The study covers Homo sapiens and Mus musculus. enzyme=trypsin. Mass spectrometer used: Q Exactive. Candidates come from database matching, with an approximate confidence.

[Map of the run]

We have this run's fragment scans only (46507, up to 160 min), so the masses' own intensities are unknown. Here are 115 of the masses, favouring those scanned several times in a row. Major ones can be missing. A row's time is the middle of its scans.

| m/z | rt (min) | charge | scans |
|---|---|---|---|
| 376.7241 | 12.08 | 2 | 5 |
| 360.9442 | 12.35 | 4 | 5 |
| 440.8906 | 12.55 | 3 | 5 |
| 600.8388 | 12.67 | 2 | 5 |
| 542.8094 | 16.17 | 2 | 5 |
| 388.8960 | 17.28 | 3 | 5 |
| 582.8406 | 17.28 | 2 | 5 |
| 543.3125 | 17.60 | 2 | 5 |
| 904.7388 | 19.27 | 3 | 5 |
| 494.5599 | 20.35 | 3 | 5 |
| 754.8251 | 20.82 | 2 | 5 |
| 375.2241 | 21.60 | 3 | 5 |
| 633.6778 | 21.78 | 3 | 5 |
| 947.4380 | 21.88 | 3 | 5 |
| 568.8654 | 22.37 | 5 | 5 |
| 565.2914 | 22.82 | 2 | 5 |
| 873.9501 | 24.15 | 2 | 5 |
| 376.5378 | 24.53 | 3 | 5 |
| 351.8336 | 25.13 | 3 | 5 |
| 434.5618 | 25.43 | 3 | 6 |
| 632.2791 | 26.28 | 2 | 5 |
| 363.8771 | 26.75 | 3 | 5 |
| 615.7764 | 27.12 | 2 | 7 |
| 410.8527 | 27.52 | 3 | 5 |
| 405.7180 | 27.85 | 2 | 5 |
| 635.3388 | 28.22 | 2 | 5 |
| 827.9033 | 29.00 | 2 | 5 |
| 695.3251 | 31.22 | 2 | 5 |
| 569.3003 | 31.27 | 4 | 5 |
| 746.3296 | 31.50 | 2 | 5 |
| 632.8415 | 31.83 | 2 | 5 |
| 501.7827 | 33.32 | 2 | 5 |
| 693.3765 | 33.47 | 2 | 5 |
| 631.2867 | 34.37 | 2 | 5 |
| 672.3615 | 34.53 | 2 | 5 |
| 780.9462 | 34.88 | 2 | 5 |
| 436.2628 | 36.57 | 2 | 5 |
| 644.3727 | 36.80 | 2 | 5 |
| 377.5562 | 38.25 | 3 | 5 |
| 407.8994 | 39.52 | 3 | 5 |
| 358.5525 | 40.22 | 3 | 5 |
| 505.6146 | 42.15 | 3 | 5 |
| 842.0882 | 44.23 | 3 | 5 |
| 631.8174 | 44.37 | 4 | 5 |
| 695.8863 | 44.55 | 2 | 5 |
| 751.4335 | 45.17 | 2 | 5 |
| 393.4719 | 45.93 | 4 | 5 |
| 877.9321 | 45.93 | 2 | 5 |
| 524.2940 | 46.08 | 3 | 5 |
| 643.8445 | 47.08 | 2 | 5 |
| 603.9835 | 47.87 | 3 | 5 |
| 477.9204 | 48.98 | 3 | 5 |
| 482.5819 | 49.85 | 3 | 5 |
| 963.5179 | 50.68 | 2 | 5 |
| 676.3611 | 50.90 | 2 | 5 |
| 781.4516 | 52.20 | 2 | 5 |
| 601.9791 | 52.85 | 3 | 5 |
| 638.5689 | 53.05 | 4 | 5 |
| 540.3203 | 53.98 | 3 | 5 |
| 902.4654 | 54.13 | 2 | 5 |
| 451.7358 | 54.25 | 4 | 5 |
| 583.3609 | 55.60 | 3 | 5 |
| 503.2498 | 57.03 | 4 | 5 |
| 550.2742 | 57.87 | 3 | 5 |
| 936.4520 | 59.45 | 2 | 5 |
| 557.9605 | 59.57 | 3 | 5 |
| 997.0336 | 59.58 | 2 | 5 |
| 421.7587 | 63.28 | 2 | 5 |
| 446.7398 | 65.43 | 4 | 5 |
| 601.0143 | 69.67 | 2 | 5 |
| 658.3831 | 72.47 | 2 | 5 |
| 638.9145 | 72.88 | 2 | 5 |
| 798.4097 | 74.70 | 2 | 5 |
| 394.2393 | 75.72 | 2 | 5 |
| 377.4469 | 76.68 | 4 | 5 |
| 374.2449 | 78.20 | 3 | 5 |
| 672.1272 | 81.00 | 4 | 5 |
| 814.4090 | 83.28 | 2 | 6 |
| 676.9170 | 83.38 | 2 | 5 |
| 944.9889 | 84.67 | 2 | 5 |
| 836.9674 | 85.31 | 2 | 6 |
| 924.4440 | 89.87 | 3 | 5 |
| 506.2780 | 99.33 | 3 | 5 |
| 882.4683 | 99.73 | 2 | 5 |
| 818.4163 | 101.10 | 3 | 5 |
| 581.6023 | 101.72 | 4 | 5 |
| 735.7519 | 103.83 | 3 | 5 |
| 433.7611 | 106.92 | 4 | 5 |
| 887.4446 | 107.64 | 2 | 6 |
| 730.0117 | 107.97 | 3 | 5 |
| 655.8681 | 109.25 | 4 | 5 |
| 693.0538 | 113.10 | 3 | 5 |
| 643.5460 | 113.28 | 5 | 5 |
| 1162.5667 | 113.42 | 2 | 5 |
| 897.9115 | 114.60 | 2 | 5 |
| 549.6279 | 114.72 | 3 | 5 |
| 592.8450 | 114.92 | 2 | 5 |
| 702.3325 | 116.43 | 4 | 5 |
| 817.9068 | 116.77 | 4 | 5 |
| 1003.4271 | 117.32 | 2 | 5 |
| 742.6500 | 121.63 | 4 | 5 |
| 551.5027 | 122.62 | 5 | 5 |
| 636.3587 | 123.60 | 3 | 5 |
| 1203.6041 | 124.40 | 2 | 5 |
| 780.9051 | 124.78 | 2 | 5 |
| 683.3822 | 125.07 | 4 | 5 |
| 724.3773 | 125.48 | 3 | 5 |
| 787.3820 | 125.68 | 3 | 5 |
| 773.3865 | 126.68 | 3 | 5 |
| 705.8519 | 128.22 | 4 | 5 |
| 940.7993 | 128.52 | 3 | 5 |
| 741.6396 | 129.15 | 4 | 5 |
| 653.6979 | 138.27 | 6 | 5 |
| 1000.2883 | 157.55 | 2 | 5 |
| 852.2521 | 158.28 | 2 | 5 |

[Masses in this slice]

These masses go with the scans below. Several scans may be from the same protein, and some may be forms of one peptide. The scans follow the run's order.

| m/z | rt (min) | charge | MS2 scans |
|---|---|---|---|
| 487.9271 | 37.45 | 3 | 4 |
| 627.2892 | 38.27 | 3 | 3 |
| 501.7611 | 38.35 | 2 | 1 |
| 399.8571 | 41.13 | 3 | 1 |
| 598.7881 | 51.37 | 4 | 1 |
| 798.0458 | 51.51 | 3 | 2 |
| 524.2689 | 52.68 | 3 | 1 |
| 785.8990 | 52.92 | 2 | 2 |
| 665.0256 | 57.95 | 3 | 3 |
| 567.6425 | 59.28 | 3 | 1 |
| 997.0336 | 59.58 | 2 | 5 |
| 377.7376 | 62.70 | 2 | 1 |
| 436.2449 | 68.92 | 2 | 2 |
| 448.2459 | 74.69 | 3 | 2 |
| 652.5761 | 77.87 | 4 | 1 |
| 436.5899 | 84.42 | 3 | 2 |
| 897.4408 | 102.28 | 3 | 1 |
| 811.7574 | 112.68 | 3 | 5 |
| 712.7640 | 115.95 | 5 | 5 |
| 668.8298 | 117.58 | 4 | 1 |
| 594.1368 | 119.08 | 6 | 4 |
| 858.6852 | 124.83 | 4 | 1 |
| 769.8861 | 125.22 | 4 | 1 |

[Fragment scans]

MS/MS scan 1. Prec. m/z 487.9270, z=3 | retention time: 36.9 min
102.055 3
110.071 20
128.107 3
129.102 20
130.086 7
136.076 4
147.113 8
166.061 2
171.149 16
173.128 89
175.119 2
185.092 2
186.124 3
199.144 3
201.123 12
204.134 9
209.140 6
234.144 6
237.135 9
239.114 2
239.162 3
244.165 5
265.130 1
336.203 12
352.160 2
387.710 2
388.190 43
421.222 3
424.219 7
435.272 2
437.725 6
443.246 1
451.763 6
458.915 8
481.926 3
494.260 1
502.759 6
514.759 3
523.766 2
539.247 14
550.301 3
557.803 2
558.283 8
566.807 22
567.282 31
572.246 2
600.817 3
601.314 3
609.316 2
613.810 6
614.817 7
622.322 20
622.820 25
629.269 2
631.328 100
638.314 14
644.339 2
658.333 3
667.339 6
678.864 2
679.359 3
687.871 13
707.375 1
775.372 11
Top candidate: SLETENRRLESK
Confidence in the match: 99%
Labelled peaks:
102.055 → imm. E
129.102 → y1-H2O
130.086 → y1-NH3
147.113 → y1
173.128 → a2
201.123 → b2
234.144 → y2
421.222 → y10^3+
443.246 → y7-NH3^2+
451.763 → y7^2+
458.915 → y11^3+
481.926 → parent-H2O^3+
550.301 → b9^2+
557.803 → y9-H2O^2+
566.807 → y9^2+
614.817 → b10^2+
622.322 → y10-H2O^2+
622.820 → y10-NH3^2+
631.328 → y10^2+
658.333 → b11^2+
678.864 → y11-H2O^2+
679.359 → y11-NH3^2+
687.871 → y11^2+

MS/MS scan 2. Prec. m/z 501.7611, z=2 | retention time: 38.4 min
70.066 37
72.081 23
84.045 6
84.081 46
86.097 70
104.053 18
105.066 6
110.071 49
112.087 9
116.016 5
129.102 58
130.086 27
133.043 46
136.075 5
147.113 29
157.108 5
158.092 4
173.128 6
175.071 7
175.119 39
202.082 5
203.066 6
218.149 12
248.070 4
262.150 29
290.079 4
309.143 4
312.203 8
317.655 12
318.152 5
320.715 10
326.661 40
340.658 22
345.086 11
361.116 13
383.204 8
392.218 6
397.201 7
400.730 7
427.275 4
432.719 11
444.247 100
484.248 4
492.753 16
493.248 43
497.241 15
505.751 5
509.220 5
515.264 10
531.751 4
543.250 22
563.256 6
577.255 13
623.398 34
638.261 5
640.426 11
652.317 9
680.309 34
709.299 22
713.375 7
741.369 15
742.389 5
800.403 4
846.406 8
Top candidate: RMGLGPESR
Confidence in the match: 90%
Labelled peaks:
70.066 → imm. P
84.045 → imm. E-H2O
86.097 → imm. L/I
104.053 → imm. M
112.087 → imm. R-NH3
157.108 → y1-H2O
158.092 → y1-NH3
175.119 → y1
262.150 → y2
492.753 → parent-H2O^2+
493.248 → parent-NH3^2+
713.375 → a7
741.369 → b7
846.406 → y8
Probably mixed in: EREQHIAEC(cam)MAK/3 at m/z 501.23, with y1 147.113, y2 218.149, y4 509.220, b4 543.250, y5 638.261, b5 680.309, y6 709.299

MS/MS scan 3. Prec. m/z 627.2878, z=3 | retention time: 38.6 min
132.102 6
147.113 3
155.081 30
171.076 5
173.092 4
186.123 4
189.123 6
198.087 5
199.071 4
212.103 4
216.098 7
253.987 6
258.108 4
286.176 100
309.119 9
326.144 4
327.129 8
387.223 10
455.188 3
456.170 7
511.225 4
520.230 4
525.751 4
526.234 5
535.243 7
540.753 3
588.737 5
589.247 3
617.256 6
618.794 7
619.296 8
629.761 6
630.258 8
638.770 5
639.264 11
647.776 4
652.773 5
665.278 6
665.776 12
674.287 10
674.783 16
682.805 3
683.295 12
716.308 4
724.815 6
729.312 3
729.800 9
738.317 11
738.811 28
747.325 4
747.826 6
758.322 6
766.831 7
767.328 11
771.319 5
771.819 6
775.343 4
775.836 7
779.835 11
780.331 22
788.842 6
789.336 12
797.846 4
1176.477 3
Top candidate: QSQEASNHSSHTAQTPGI
Confidence in the match: 90%
Labelled peaks:
132.102 → y1
155.081 → int. PG
173.092 → int. TA
189.123 → y2
198.087 → b2-H2O
199.071 → b2-NH3
216.098 → b2
258.108 → int. QE
286.176 → y3
326.144 → b3-H2O
327.129 → b3-NH3
387.223 → y4
455.188 → b4-H2O
456.170 → b4-NH3
526.234 → b5-H2O
588.737 → b11-NH3^2+
638.770 → b12-H2O^2+
639.264 → b12-NH3^2+
647.776 → b12^2+
674.287 → b13-H2O^2+
674.783 → b13-NH3^2+
683.295 → b13^2+
738.317 → b14-H2O^2+
738.811 → b14-NH3^2+
747.325 → b14^2+
747.826 → b14^2+ isotope
788.842 → b15-H2O^2+
789.336 → b15-NH3^2+
797.846 → b15^2+
1176.477 → b11-NH3

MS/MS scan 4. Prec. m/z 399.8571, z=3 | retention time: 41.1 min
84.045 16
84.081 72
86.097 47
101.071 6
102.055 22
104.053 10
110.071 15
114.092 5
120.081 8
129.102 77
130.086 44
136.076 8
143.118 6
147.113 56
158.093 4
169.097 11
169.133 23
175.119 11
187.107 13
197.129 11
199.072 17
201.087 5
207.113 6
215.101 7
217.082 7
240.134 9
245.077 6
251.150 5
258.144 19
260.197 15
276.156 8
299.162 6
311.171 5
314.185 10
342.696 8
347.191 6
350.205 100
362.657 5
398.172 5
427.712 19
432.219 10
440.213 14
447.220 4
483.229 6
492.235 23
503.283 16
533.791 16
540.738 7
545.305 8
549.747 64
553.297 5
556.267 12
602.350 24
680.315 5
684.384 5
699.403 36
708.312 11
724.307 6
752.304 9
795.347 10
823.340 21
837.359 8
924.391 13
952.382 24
Top candidate: VDEMRGYAEK
Confidence in the match: 99%
Labelled peaks:
84.045 → imm. E-H2O
84.081 → imm. K-NH3
102.055 → imm. E
104.053 → imm. M
129.102 → y1-H2O
130.086 → y1-NH3
136.076 → imm. Y
147.113 → y1
187.107 → a2
215.101 → b2
258.144 → y2-H2O
276.156 → y2
347.191 → y3
427.712 → y7^2+
483.229 → y8-H2O^2+
492.235 → y8^2+
540.738 → y9-H2O^2+
549.747 → y9^2+

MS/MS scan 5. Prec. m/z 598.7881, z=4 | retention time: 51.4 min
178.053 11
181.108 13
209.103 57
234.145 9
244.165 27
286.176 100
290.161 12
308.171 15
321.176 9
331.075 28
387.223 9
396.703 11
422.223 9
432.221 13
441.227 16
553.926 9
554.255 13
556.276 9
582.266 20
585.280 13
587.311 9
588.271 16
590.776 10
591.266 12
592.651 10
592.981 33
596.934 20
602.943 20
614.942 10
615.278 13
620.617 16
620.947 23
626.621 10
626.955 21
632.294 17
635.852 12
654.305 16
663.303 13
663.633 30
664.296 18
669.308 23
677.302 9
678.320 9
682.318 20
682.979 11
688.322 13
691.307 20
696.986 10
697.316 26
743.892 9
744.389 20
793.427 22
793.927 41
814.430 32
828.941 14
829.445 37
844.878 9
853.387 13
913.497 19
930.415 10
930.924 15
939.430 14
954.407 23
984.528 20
Against scan 3, this peptide measures about 512.28 Da heavier. Shared peaks include scan 3's y3 and y4. Moved by the same mass, divided by the ion's charge: that scan's b13^2+ to 939.430 (b17^2+ here).
Top candidate: QDLRQSQEASNHSSHTAQTPGI
Confidence in the match: 90%
Labelled peaks:
286.176 → y3
321.176 → b5^2+
387.223 → y4
602.943 → b16^3+
626.621 → b17^3+
626.955 → b17^3+ isotope
669.308 → b18^3+
844.878 → b15-NH3^2+
853.387 → b15^2+
930.415 → b17-H2O^2+
930.924 → b17-NH3^2+
939.430 → b17^2+
Probably mixed in: HAVSEGTKAVTKYTSSK/3 at m/z 598.65, with b2 209.103, y2 234.145, b3 308.171, y4 422.223, b7 682.318, y7 814.430, y8 913.497

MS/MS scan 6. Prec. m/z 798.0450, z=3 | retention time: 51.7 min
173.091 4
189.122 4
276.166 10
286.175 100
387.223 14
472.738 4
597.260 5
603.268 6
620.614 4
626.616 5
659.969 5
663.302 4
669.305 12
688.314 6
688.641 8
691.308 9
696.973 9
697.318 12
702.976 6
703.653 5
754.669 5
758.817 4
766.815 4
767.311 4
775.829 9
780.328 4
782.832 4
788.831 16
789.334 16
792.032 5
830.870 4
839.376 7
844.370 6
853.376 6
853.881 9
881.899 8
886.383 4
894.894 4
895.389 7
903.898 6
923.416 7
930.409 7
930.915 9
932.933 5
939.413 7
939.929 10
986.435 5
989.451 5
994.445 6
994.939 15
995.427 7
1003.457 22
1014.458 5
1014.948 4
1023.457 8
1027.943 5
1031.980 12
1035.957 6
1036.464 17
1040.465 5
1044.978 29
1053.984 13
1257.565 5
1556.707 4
Same neutral mass as scan 5, in a different charge state and at about the same time. Shared peaks include scan 5's b15^2+, b17^2+, y3 and y4.
Top candidate: QDLRQSQEASNHSSHTAQTPGI
Confidence in the match: 90%
Labelled peaks:
173.091 → int. TA
189.122 → y2
286.175 → y3
387.223 → y4
775.829 → b14-H2O^2+
792.032 → parent-H2O^3+
839.376 → b7-NH3
844.370 → b15-H2O^2+
853.376 → b15^2+
853.881 → b15^2+ isotope
894.894 → b16-H2O^2+
895.389 → b16-NH3^2+
903.898 → b16^2+
930.409 → b17-H2O^2+
930.915 → b17-NH3^2+
939.413 → b17^2+
994.445 → b18-H2O^2+
994.939 → b18-NH3^2+
1003.457 → b18^2+
1044.978 → b19-H2O^2+
1053.984 → b19^2+
1257.565 → b11

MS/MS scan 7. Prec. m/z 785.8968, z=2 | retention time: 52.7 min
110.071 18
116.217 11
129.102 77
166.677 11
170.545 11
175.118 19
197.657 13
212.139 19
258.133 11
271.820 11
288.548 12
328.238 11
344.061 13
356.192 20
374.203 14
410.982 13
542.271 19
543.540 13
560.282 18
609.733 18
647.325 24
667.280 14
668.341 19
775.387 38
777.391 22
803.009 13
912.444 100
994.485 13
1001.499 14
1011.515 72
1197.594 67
Top candidate: GSTKWVHQAC(cam)LQR
Confidence in the match: 99%
Labelled peaks:
110.071 → imm. H
175.118 → y1
356.192 → b4-H2O
374.203 → b4
542.271 → b5-H2O
560.282 → b5
647.325 → y5
775.387 → y6
777.391 → parent-NH3^2+
912.444 → y7
994.485 → y8-NH3
1011.515 → y8
1197.594 → y9

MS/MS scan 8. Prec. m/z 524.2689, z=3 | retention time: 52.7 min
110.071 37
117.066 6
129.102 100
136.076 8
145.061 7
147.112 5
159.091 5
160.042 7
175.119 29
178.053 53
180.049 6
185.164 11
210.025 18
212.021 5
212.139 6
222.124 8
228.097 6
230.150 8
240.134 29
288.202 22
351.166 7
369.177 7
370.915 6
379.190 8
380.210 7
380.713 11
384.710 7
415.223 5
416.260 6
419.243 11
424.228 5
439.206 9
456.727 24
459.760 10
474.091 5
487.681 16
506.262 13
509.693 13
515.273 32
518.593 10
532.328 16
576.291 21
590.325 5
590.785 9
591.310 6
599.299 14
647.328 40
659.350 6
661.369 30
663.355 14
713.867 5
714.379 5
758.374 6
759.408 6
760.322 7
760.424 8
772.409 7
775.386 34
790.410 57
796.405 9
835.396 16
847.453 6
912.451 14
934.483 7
The same neutral mass as scan 7, in a different charge state and at about the same time. Shared peaks include that scan's y1, y5, y6 and y7.
Top candidate: GSTKWVHQAC(cam)LQR
Confidence in the match: 99%
Labelled peaks:
110.071 → imm. H
117.066 → a2
145.061 → b2
159.091 → imm. W
175.119 → y1
228.097 → b3-H2O
416.260 → y3
456.727 → y7^2+
506.262 → y8^2+
518.593 → parent-NH3^3+
576.291 → y4
590.785 → y9-NH3^2+
599.299 → y9^2+
647.328 → y5
659.350 → b6
663.355 → y10^2+
713.867 → y11^2+
775.386 → y6
796.405 → b7
912.451 → y7

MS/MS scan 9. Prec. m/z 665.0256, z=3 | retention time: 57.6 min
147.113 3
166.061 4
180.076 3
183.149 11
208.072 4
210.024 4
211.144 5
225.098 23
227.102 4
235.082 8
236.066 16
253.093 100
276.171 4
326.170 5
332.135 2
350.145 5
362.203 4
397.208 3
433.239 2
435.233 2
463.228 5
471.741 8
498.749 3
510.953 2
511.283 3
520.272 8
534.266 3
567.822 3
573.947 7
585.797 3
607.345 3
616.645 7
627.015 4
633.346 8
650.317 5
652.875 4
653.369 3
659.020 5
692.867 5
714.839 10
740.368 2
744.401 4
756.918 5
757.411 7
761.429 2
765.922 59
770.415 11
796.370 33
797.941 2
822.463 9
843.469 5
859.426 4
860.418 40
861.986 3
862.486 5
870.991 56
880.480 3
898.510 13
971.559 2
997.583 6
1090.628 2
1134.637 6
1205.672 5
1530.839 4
Top candidate: DHPLPEVAHVKHLSASQK
Confidence in the match: 99%
Labelled peaks:
147.113 → y1
183.149 → int. PL-CO
211.144 → int. PL
225.098 → a2
227.102 → int. PE
235.082 → b2-H2O
253.093 → b2
326.170 → int. PEV
332.135 → b3-H2O
350.145 → b3
362.203 → y3
397.208 → int. PEVA
433.239 → y4
435.233 → a4
463.228 → b4
498.749 → b9^2+
520.272 → y5
534.266 → int. PEVAH
567.822 → y10^2+
607.345 → int. PLPEVA
652.875 → y12^2+
659.020 → parent-H2O^3+
756.918 → y14-H2O^2+
757.411 → y14-NH3^2+
765.922 → y14^2+
770.415 → y7
822.463 → y15^2+
859.426 → b8
861.986 → y16-H2O^2+
862.486 → y16-H2O^2+ isotope
870.991 → y16^2+
898.510 → y8
997.583 → y9
1134.637 → y10
1205.672 → y11
1530.839 → y14

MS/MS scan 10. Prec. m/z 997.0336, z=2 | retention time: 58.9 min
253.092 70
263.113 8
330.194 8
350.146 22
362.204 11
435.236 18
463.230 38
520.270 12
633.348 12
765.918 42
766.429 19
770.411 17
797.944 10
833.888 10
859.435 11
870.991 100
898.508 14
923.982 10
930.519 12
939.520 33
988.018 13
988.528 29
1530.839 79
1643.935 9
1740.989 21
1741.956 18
The same neutral mass as scan 9, in a different charge state. Shared peaks include scan 9's b8, y3, y5, y7, y8, y14, y14^2+ and y16^2+.
Top candidate: DHPLPEVAHVKHLSASQK
Confidence in the match: 99%
Labelled peaks:
253.092 → b2
350.146 → b3
362.204 → y3
435.236 → a4
463.230 → b4
520.270 → y5
633.348 → y6
765.918 → y14^2+
770.411 → y7
859.435 → b8
870.991 → y16^2+
898.508 → y8
923.982 → b17^2+
930.519 → y17-H2O^2+
939.520 → y17^2+
988.018 → parent-H2O^2+
988.528 → parent-NH3^2+
1530.839 → y14
1643.935 → y15
1740.989 → y16

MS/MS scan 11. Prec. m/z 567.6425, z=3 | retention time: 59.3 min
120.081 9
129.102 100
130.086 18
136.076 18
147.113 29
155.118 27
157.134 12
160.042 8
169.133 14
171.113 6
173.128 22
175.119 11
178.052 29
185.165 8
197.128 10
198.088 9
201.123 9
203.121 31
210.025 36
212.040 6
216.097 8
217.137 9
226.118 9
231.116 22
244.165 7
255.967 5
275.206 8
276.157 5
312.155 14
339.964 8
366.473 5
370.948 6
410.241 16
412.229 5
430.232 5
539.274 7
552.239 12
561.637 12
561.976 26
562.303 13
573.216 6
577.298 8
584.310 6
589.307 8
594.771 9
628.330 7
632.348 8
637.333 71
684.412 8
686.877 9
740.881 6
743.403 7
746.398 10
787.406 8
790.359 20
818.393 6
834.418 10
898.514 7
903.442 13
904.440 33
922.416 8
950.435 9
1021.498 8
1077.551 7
Top candidate: QSLVPVDKSDDELKK
Confidence in the match: 99%
Labelled peaks:
129.102 → y1-H2O
130.086 → y1-NH3
147.113 → y1
198.088 → b2-H2O
216.097 → b2
275.206 → y2
312.155 → b3-NH3
410.241 → b4-H2O
430.232 → int. VDKS
539.274 → y9^2+
561.637 → parent-H2O^3+
628.330 → y11-H2O^2+
637.333 → y11^2+
743.403 → y13^2+
834.418 → y7

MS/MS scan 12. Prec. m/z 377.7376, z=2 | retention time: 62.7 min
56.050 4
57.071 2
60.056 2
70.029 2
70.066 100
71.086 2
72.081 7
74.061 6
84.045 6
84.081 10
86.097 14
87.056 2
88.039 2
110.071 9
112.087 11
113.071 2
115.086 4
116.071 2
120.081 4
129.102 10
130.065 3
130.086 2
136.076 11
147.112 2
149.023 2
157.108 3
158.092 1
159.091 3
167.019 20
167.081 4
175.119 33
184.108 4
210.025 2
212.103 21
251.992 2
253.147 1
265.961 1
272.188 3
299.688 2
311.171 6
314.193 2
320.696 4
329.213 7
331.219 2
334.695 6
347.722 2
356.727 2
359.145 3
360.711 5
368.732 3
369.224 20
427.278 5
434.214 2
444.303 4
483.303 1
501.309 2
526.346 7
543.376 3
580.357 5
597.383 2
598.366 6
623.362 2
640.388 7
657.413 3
Top candidate: PGGVIRR
Confidence in the match: 95%
Labelled peaks:
70.066 → imm. P
72.081 → imm. V
86.097 → imm. L/I
112.087 → imm. R-NH3
157.108 → y1-H2O
158.092 → y1-NH3
175.119 → y1
184.108 → a3
212.103 → b3
272.188 → y4^2+
311.171 → b4
314.193 → y2-NH3
320.696 → y6-NH3^2+
329.213 → y6^2+
331.219 → y2
368.732 → parent-H2O^2+
369.224 → parent-NH3^2+
427.278 → y3-NH3
444.303 → y3
526.346 → y4-NH3
543.376 → y4
580.357 → b6
640.388 → y6-NH3
657.413 → y6

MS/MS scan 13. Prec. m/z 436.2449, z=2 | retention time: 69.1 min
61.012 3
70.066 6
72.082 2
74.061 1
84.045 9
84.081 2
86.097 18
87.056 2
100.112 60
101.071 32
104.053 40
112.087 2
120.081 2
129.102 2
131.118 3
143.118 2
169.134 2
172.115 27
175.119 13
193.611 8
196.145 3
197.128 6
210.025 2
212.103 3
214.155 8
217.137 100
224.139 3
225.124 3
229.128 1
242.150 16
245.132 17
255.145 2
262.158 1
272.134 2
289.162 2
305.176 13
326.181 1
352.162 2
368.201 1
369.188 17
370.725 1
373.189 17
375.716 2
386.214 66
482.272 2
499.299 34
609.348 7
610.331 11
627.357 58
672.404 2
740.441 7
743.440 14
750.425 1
Top candidate: MLQIPNR
Confidence in the match: 99%
Labelled peaks:
70.066 → imm. P
84.045 → imm. Q-NH3
86.097 → imm. L/I
87.056 → imm. N
101.071 → imm. Q
104.053 → imm. M
112.087 → imm. R-NH3
175.119 → y1
212.103 → int. PN
214.155 → int. LQ-CO
217.137 → a2
242.150 → int. LQ
245.132 → b2
272.134 → y2-NH3
289.162 → y2
368.201 → y3-H2O
369.188 → y3-NH3
370.725 → y6^2+
373.189 → b3
386.214 → y3
482.272 → y4-NH3
499.299 → y4
610.331 → y5-NH3
627.357 → y5
740.441 → y6

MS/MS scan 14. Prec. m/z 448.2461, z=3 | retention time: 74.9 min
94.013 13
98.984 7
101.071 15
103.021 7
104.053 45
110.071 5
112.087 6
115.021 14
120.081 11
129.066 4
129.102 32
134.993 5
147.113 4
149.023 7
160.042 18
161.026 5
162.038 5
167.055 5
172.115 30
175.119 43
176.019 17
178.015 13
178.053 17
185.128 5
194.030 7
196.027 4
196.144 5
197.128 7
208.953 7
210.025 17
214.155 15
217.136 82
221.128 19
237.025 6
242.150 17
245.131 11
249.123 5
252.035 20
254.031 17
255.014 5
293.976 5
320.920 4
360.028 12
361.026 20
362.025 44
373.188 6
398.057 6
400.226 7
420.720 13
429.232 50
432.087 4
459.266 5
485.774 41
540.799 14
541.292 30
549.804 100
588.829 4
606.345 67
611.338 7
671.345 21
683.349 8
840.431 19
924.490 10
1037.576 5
Against scan 13, the neutral mass is about 471.24 Da heavier. Recurring here: scan 13's b2, b3 and y1. Moved by the same mass, divided by the ion's charge: scan 13's y6^2+ to 606.345 (y10^2+ here).
Top candidate: MLQIPNRSLDR
Confidence in the match: 99%
Labelled peaks:
101.071 → imm. Q
104.053 → imm. M
112.087 → imm. R-NH3
175.119 → y1
214.155 → int. LQ-CO
217.136 → a2
242.150 → int. LQ
245.131 → b2
373.188 → b3
420.720 → y7-NH3^2+
429.232 → y7^2+
485.774 → y8^2+
540.799 → y9-H2O^2+
541.292 → y9-NH3^2+
549.804 → y9^2+
606.345 → y10^2+
683.349 → int. PNRSLD
840.431 → y7-NH3

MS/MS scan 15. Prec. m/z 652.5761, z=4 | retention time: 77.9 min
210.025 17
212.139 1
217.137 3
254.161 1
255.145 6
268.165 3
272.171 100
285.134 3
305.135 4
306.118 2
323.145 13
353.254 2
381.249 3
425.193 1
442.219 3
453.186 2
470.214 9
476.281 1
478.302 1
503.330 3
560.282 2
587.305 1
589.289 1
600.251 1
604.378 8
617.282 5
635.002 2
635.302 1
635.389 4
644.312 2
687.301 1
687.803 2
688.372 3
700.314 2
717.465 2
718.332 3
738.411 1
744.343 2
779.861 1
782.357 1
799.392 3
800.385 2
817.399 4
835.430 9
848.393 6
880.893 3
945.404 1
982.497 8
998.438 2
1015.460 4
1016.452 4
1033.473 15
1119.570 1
Top candidate: no peptide assigned
Some peaks fit a peptide that may have been co-isolated: ANHFFTVTDPR/2 at m/z 652.82, with y2 272.171, b3 323.145, b4 470.214, b5 617.282, b6 718.332, b7 817.399, y7 835.430, y8 982.497, b9 1033.473

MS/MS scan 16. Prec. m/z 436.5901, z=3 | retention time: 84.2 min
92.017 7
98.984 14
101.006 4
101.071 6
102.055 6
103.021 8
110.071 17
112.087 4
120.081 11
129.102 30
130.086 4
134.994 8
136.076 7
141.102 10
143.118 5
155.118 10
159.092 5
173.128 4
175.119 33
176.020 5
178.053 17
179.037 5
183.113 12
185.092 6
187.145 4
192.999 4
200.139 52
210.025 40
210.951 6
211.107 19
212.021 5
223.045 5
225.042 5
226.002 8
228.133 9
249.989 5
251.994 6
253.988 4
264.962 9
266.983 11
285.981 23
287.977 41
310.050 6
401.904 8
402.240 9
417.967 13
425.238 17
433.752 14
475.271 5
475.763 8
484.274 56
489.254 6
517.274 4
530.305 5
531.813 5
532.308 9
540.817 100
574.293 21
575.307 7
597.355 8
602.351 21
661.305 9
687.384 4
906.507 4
Top candidate: NLLTGLVRHER
Confidence in the match: 99%
Labelled peaks:
102.055 → imm. E
110.071 → imm. H
112.087 → imm. R-NH3
175.119 → y1
200.139 → a2
211.107 → b2-NH3
228.133 → b2
425.238 → b4-NH3
433.752 → y7^2+
475.271 → y8-H2O^2+
475.763 → y8-NH3^2+
484.274 → y8^2+
531.813 → y9-H2O^2+
532.308 → y9-NH3^2+
540.817 → y9^2+
597.355 → y10^2+

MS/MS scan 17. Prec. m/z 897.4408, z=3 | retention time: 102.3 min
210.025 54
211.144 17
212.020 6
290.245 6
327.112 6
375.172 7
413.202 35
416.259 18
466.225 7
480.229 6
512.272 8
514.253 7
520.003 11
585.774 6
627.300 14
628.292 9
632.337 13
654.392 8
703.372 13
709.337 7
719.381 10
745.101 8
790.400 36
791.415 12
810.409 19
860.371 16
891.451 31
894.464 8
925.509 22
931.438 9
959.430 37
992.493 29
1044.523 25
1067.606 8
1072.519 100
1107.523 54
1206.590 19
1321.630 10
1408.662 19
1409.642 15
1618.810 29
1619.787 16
Top candidate: MDTNRNQVLPLSDVDTTSATDIQR
Confidence in the match: 99%
Labelled peaks:
211.144 → int. LP
413.202 → int. PLSD
416.259 → y3
480.229 → b8^2+
512.272 → int. PLSDV
514.253 → y4-NH3
627.300 → int. PLSDVD
632.337 → y5
703.372 → y6
790.400 → y7
860.371 → b7
891.451 → y8
931.438 → a8
959.430 → b8
992.493 → y9
1044.523 → a9
1072.519 → b9
1107.523 → y10
1206.590 → y11
1321.630 → y12
1408.662 → y13
1618.810 → y15

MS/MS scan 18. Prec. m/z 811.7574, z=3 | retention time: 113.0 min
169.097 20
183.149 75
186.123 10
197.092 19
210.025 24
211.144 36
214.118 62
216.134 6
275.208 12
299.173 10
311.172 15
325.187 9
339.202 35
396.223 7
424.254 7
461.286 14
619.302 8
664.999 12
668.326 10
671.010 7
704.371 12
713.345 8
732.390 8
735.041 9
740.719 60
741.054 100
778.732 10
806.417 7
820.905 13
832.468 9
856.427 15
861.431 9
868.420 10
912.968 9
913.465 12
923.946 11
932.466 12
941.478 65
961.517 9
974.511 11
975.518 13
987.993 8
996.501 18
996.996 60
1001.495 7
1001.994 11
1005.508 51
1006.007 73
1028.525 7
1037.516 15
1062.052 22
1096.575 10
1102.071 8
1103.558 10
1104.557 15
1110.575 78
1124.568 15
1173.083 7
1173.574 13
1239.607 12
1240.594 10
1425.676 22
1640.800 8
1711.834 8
Top candidate: VNPIQGLASKWDYEKNEWKK
Confidence in the match: 99%
Labelled peaks:
183.149 → int. PI-CO
186.123 → a2
197.092 → b2-NH3
211.144 → int. PI
214.118 → b2
216.134 → int. SK
275.208 → y2
299.173 → int. IQG
311.172 → b3
325.187 → int. NPI
339.202 → int. PIQ
396.223 → int. PIQG
424.254 → b4
461.286 → y3
704.371 → y5
713.345 → y10^2+
740.719 → y18^3+
741.054 → y18^3+ isotope
778.732 → y19^3+
820.905 → y12^2+
832.468 → y6
856.427 → y13^2+
912.968 → y14^2+
913.465 → b16-H2O^2+
932.466 → y15-H2O^2+
941.478 → y15^2+
961.517 → y7
996.501 → y16-H2O^2+
996.996 → y16-NH3^2+
1005.508 → y16^2+
1006.007 → y16^2+ isotope
1062.052 → y17^2+
1102.071 → y18-NH3^2+
1110.575 → y18^2+
1124.568 → y8
1239.607 → y9
1425.676 → y10
1640.800 → y12
1711.834 → y13

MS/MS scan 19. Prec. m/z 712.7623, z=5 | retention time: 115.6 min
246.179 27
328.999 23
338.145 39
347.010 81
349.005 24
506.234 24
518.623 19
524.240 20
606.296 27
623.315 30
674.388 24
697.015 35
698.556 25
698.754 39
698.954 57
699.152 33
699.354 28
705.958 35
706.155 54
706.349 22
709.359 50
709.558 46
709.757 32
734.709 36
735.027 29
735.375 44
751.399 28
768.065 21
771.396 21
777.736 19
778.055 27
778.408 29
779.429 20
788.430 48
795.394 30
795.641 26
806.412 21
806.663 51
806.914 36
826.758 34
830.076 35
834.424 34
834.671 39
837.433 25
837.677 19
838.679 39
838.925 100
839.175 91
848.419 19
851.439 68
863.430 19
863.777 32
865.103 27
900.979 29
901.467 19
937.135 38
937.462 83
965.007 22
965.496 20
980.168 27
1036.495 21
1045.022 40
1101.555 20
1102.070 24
Top candidate: AHESVVKSEDFSLPAYMDRRDHPLPEVAHVK
Confidence in the match: 90%
Labelled peaks:
246.179 → y2
338.145 → b3
506.234 → b5-H2O
518.623 → y13^3+
524.240 → b5
606.296 → b11-H2O^2+
623.315 → b6
706.349 → b13-H2O^2+
709.359 → parent-NH3^5+
709.558 → parent-NH3^5+ isotope
709.757 → parent-NH3^5+ 2nd isotope
751.399 → b7
777.736 → y20^3+
779.429 → y7
826.758 → y21^3+
865.103 → y22^3+
937.135 → y24^3+
937.462 → y24^3+ isotope

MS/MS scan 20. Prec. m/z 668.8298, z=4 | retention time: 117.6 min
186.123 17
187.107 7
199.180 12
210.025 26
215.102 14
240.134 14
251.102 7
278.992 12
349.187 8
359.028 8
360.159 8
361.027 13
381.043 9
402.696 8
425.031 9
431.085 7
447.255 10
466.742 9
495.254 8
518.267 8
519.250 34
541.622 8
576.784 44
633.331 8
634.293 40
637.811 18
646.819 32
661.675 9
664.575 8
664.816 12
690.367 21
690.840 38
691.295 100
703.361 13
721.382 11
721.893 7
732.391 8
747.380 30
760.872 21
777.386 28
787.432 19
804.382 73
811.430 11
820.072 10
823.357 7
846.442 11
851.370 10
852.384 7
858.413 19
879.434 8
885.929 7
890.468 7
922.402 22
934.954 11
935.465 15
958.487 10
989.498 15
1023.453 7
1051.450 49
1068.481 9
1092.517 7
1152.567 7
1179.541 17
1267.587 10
Top candidate: VDEMRGYAEKLIDYGKLGDTNER
Confidence in the match: 99%
Labelled peaks:
186.123 → int. GK
187.107 → a2
215.102 → b2
349.187 → int. YGK
402.696 → y7^2+
466.742 → y8^2+
495.254 → y9^2+
519.250 → y4
576.784 → y10^2+
634.293 → y11^2+
637.811 → b11-H2O^2+
646.819 → b11^2+
664.575 → parent-NH3^4+
690.840 → y12^2+
691.295 → y6
703.361 → b12^2+
747.380 → y13^2+
760.872 → b13^2+
804.382 → y7
811.430 → y14^2+
820.072 → y21^3+
851.370 → b7
858.413 → y22^3+
922.402 → b8
934.954 → b16^2+
989.498 → y9
1023.453 → a9
1051.450 → b9
1152.567 → y10
1179.541 → b10
1267.587 → y11

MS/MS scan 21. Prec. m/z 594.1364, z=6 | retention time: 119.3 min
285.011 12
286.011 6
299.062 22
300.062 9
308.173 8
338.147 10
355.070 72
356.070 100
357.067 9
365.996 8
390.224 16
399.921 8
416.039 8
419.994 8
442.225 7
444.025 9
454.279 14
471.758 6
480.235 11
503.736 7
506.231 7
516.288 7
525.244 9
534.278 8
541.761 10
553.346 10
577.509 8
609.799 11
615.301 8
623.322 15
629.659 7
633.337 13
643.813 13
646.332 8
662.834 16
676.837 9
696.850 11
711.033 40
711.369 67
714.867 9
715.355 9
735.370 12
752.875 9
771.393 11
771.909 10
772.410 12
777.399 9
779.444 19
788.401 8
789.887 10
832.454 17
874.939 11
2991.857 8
Same neutral mass as scan 19, in a different charge state, but 4 min later. The peaks in common include that scan's b3, b6 and y7.
Top candidate: AHESVVKSEDFSLPAYMDRRDHPLPEVAHVK
Confidence in the match: 90%
Labelled peaks:
308.173 → int. VAH
338.147 → b3
390.224 → y7^2+
454.279 → y4
506.231 → b5-H2O
541.761 → b10^2+
553.346 → y5
615.301 → b11^2+
623.322 → b6
633.337 → int. PEVAHV
711.033 → y18^3+
711.369 → y18^3+ isotope
715.355 → b13^2+
779.444 → y7

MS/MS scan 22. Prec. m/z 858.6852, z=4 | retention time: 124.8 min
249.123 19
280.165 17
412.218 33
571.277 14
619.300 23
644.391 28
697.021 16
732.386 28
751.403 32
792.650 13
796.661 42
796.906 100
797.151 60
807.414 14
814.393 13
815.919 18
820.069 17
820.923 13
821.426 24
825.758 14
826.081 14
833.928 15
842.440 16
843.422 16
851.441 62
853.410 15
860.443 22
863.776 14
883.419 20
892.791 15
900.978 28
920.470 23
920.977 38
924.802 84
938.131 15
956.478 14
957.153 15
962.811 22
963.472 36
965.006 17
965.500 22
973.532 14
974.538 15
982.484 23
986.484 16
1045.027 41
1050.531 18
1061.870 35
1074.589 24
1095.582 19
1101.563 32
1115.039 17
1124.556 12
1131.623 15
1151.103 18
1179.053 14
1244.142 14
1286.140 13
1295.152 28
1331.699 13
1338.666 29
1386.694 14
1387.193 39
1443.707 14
Top candidate: TFPTVNPSTGEVIC(cam)QVAEGDKEDVDKAVKAAR
Confidence in the match: 90%
Labelled peaks:
249.123 → b2
412.218 → int. PTVN
571.277 → int. PSTGEV
697.021 → y19^3+
751.403 → y14^2+
796.661 → y30^4+
796.906 → y30^4+ isotope
797.151 → y30^4+ 2nd isotope
807.414 → y15-NH3^2+
815.919 → y15^2+
842.440 → y16-H2O^2+
851.441 → y16^2+
900.978 → y17^2+
924.802 → y26^3+
956.478 → y18-NH3^2+
962.811 → y27^3+
963.472 → b27^3+
965.006 → y18^2+
965.500 → y18^2+ isotope
1045.027 → y19^2+
1061.870 → y30^3+
1101.563 → y20^2+
1151.103 → y21^2+
1244.142 → y23^2+
1286.140 → y24-NH3^2+
1386.694 → y26^2+
1387.193 → y26^2+ isotope
1443.707 → y27^2+

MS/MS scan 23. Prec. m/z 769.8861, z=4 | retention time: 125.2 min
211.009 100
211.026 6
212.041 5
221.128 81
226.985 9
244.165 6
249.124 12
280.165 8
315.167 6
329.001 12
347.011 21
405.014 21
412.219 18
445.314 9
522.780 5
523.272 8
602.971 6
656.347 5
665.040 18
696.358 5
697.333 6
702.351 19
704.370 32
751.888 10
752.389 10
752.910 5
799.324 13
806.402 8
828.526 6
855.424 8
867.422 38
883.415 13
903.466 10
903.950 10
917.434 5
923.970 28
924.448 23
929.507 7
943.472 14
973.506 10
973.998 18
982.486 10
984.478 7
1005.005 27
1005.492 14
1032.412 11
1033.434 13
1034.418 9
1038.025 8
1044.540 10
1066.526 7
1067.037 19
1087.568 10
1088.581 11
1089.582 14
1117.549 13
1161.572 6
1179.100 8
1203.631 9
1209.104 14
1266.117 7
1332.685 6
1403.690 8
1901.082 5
Relative to scan 22, the neutral mass is about 355.20 Da lighter. Recurring here: that scan's b2. Moved by the same mass, divided by the ion's charge: that scan's y19^2+ to 867.422 (y16^2+ here), y20^2+ to 923.970 (y17^2+ here), y21^2+ to 973.506 (y18^2+ here), y23^2+ to 1066.526 (y20^2+ here), y26^2+ to 1209.104 (y23^2+ here).
Top candidate: TFPTVNPSTGEVICQVAEGDKEDVDKAVK
Confidence in the match: 99%
Labelled peaks:
221.128 → a2
249.124 → b2
315.167 → int. TVN
412.219 → int. PTVN
445.314 → y4
702.351 → y13^2+
751.888 → y14^2+
752.389 → y14^2+ isotope
806.402 → y23^3+
867.422 → y16^2+
903.466 → y8
923.970 → y17^2+
943.472 → y27^3+
973.506 → y18^2+
984.478 → b10-H2O
1038.025 → y19^2+
1066.526 → y20^2+
1203.631 → y11
1209.104 → y23^2+
1266.117 → y24^2+
1332.685 → y12
1403.690 → y13

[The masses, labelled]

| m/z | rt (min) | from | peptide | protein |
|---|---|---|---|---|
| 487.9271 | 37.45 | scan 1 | SLETENRRLESK | KRT18 (or a close relative) |
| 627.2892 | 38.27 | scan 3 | QSQEASNHSSHTAQTPGI | MRPL17 |
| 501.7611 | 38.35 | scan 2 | RMGLGPESR | MRPL17 |
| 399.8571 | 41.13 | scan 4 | VDEMRGYAEK | MRPL17 |
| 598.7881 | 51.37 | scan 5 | QDLRQSQEASNHSSHTAQTPGI | MRPL17 |
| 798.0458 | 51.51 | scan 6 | QDLRQSQEASNHSSHTAQTPGI | MRPL17 |
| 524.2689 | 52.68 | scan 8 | GSTKWVHQAC(cam)LQR | MARCHF5 |
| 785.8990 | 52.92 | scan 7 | GSTKWVHQAC(cam)LQR | MARCHF5 |
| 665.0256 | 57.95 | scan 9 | DHPLPEVAHVKHLSASQK | COX4I1 |
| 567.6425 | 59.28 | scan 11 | QSLVPVDKSDDELKK | FASTKD2 |
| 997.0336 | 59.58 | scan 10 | DHPLPEVAHVKHLSASQK | COX4I1 |
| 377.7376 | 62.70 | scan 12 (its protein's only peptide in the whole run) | PGGVIRR | Radx (rests on one peptide) |
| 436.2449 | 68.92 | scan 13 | MLQIPNR | MRPL17 |
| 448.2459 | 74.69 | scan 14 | MLQIPNRSLDR | MRPL17 |
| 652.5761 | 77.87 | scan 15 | unknown | - |
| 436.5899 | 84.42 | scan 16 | NLLTGLVRHER | MRPL17 |
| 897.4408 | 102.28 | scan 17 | MDTNRNQVLPLSDVDTTSATDIQR | FASTKD2 |
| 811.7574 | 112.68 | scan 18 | VNPIQGLASKWDYEKNEWKK | COX4I1 |
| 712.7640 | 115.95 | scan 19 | AHESVVKSEDFSLPAYMDRRDHPLPEVAHVK | COX4I1 |
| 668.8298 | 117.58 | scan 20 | VDEMRGYAEKLIDYGKLGDTNER | MRPL17 |
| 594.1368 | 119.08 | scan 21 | AHESVVKSEDFSLPAYMDRRDHPLPEVAHVK | COX4I1 |
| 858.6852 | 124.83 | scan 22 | TFPTVNPSTGEVIC(cam)QVAEGDKEDVDKAVKAAR | ALDH2 |
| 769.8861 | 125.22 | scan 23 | TFPTVNPSTGEVICQVAEGDKEDVDKAVK | ALDH2 |

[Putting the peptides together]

- Scans 2, 3, 4, 5, 6, 13, 14, 16 and 20: 8 peptides of Large ribosomal subunit protein bL17m (MRPL17, Q9NRX2). These scans cover residues 17-25, 31-41, 49-71, 107-117 and 154-175 of its 175 residues.
- Scans 9, 10, 18, 19 and 21: 3 peptides of Cytochrome c oxidase subunit 4 isoform 1, mitochondrial (COX4I1, P13073). These scans cover residues 23-60 and 150-169 of its 169 residues.
- Scans 11 and 17: 2 peptides of FAST kinase domain-containing protein 2, mitochondrial (FASTKD2, Q9NYY8). These scans cover residues 118-132 and 610-633 of its 710 residues.
- Scans 22 and 23: 2 peptides of Aldehyde dehydrogenase, mitochondrial (ALDH2, P05091). These scans cover residues 53-84 of its 517 residues.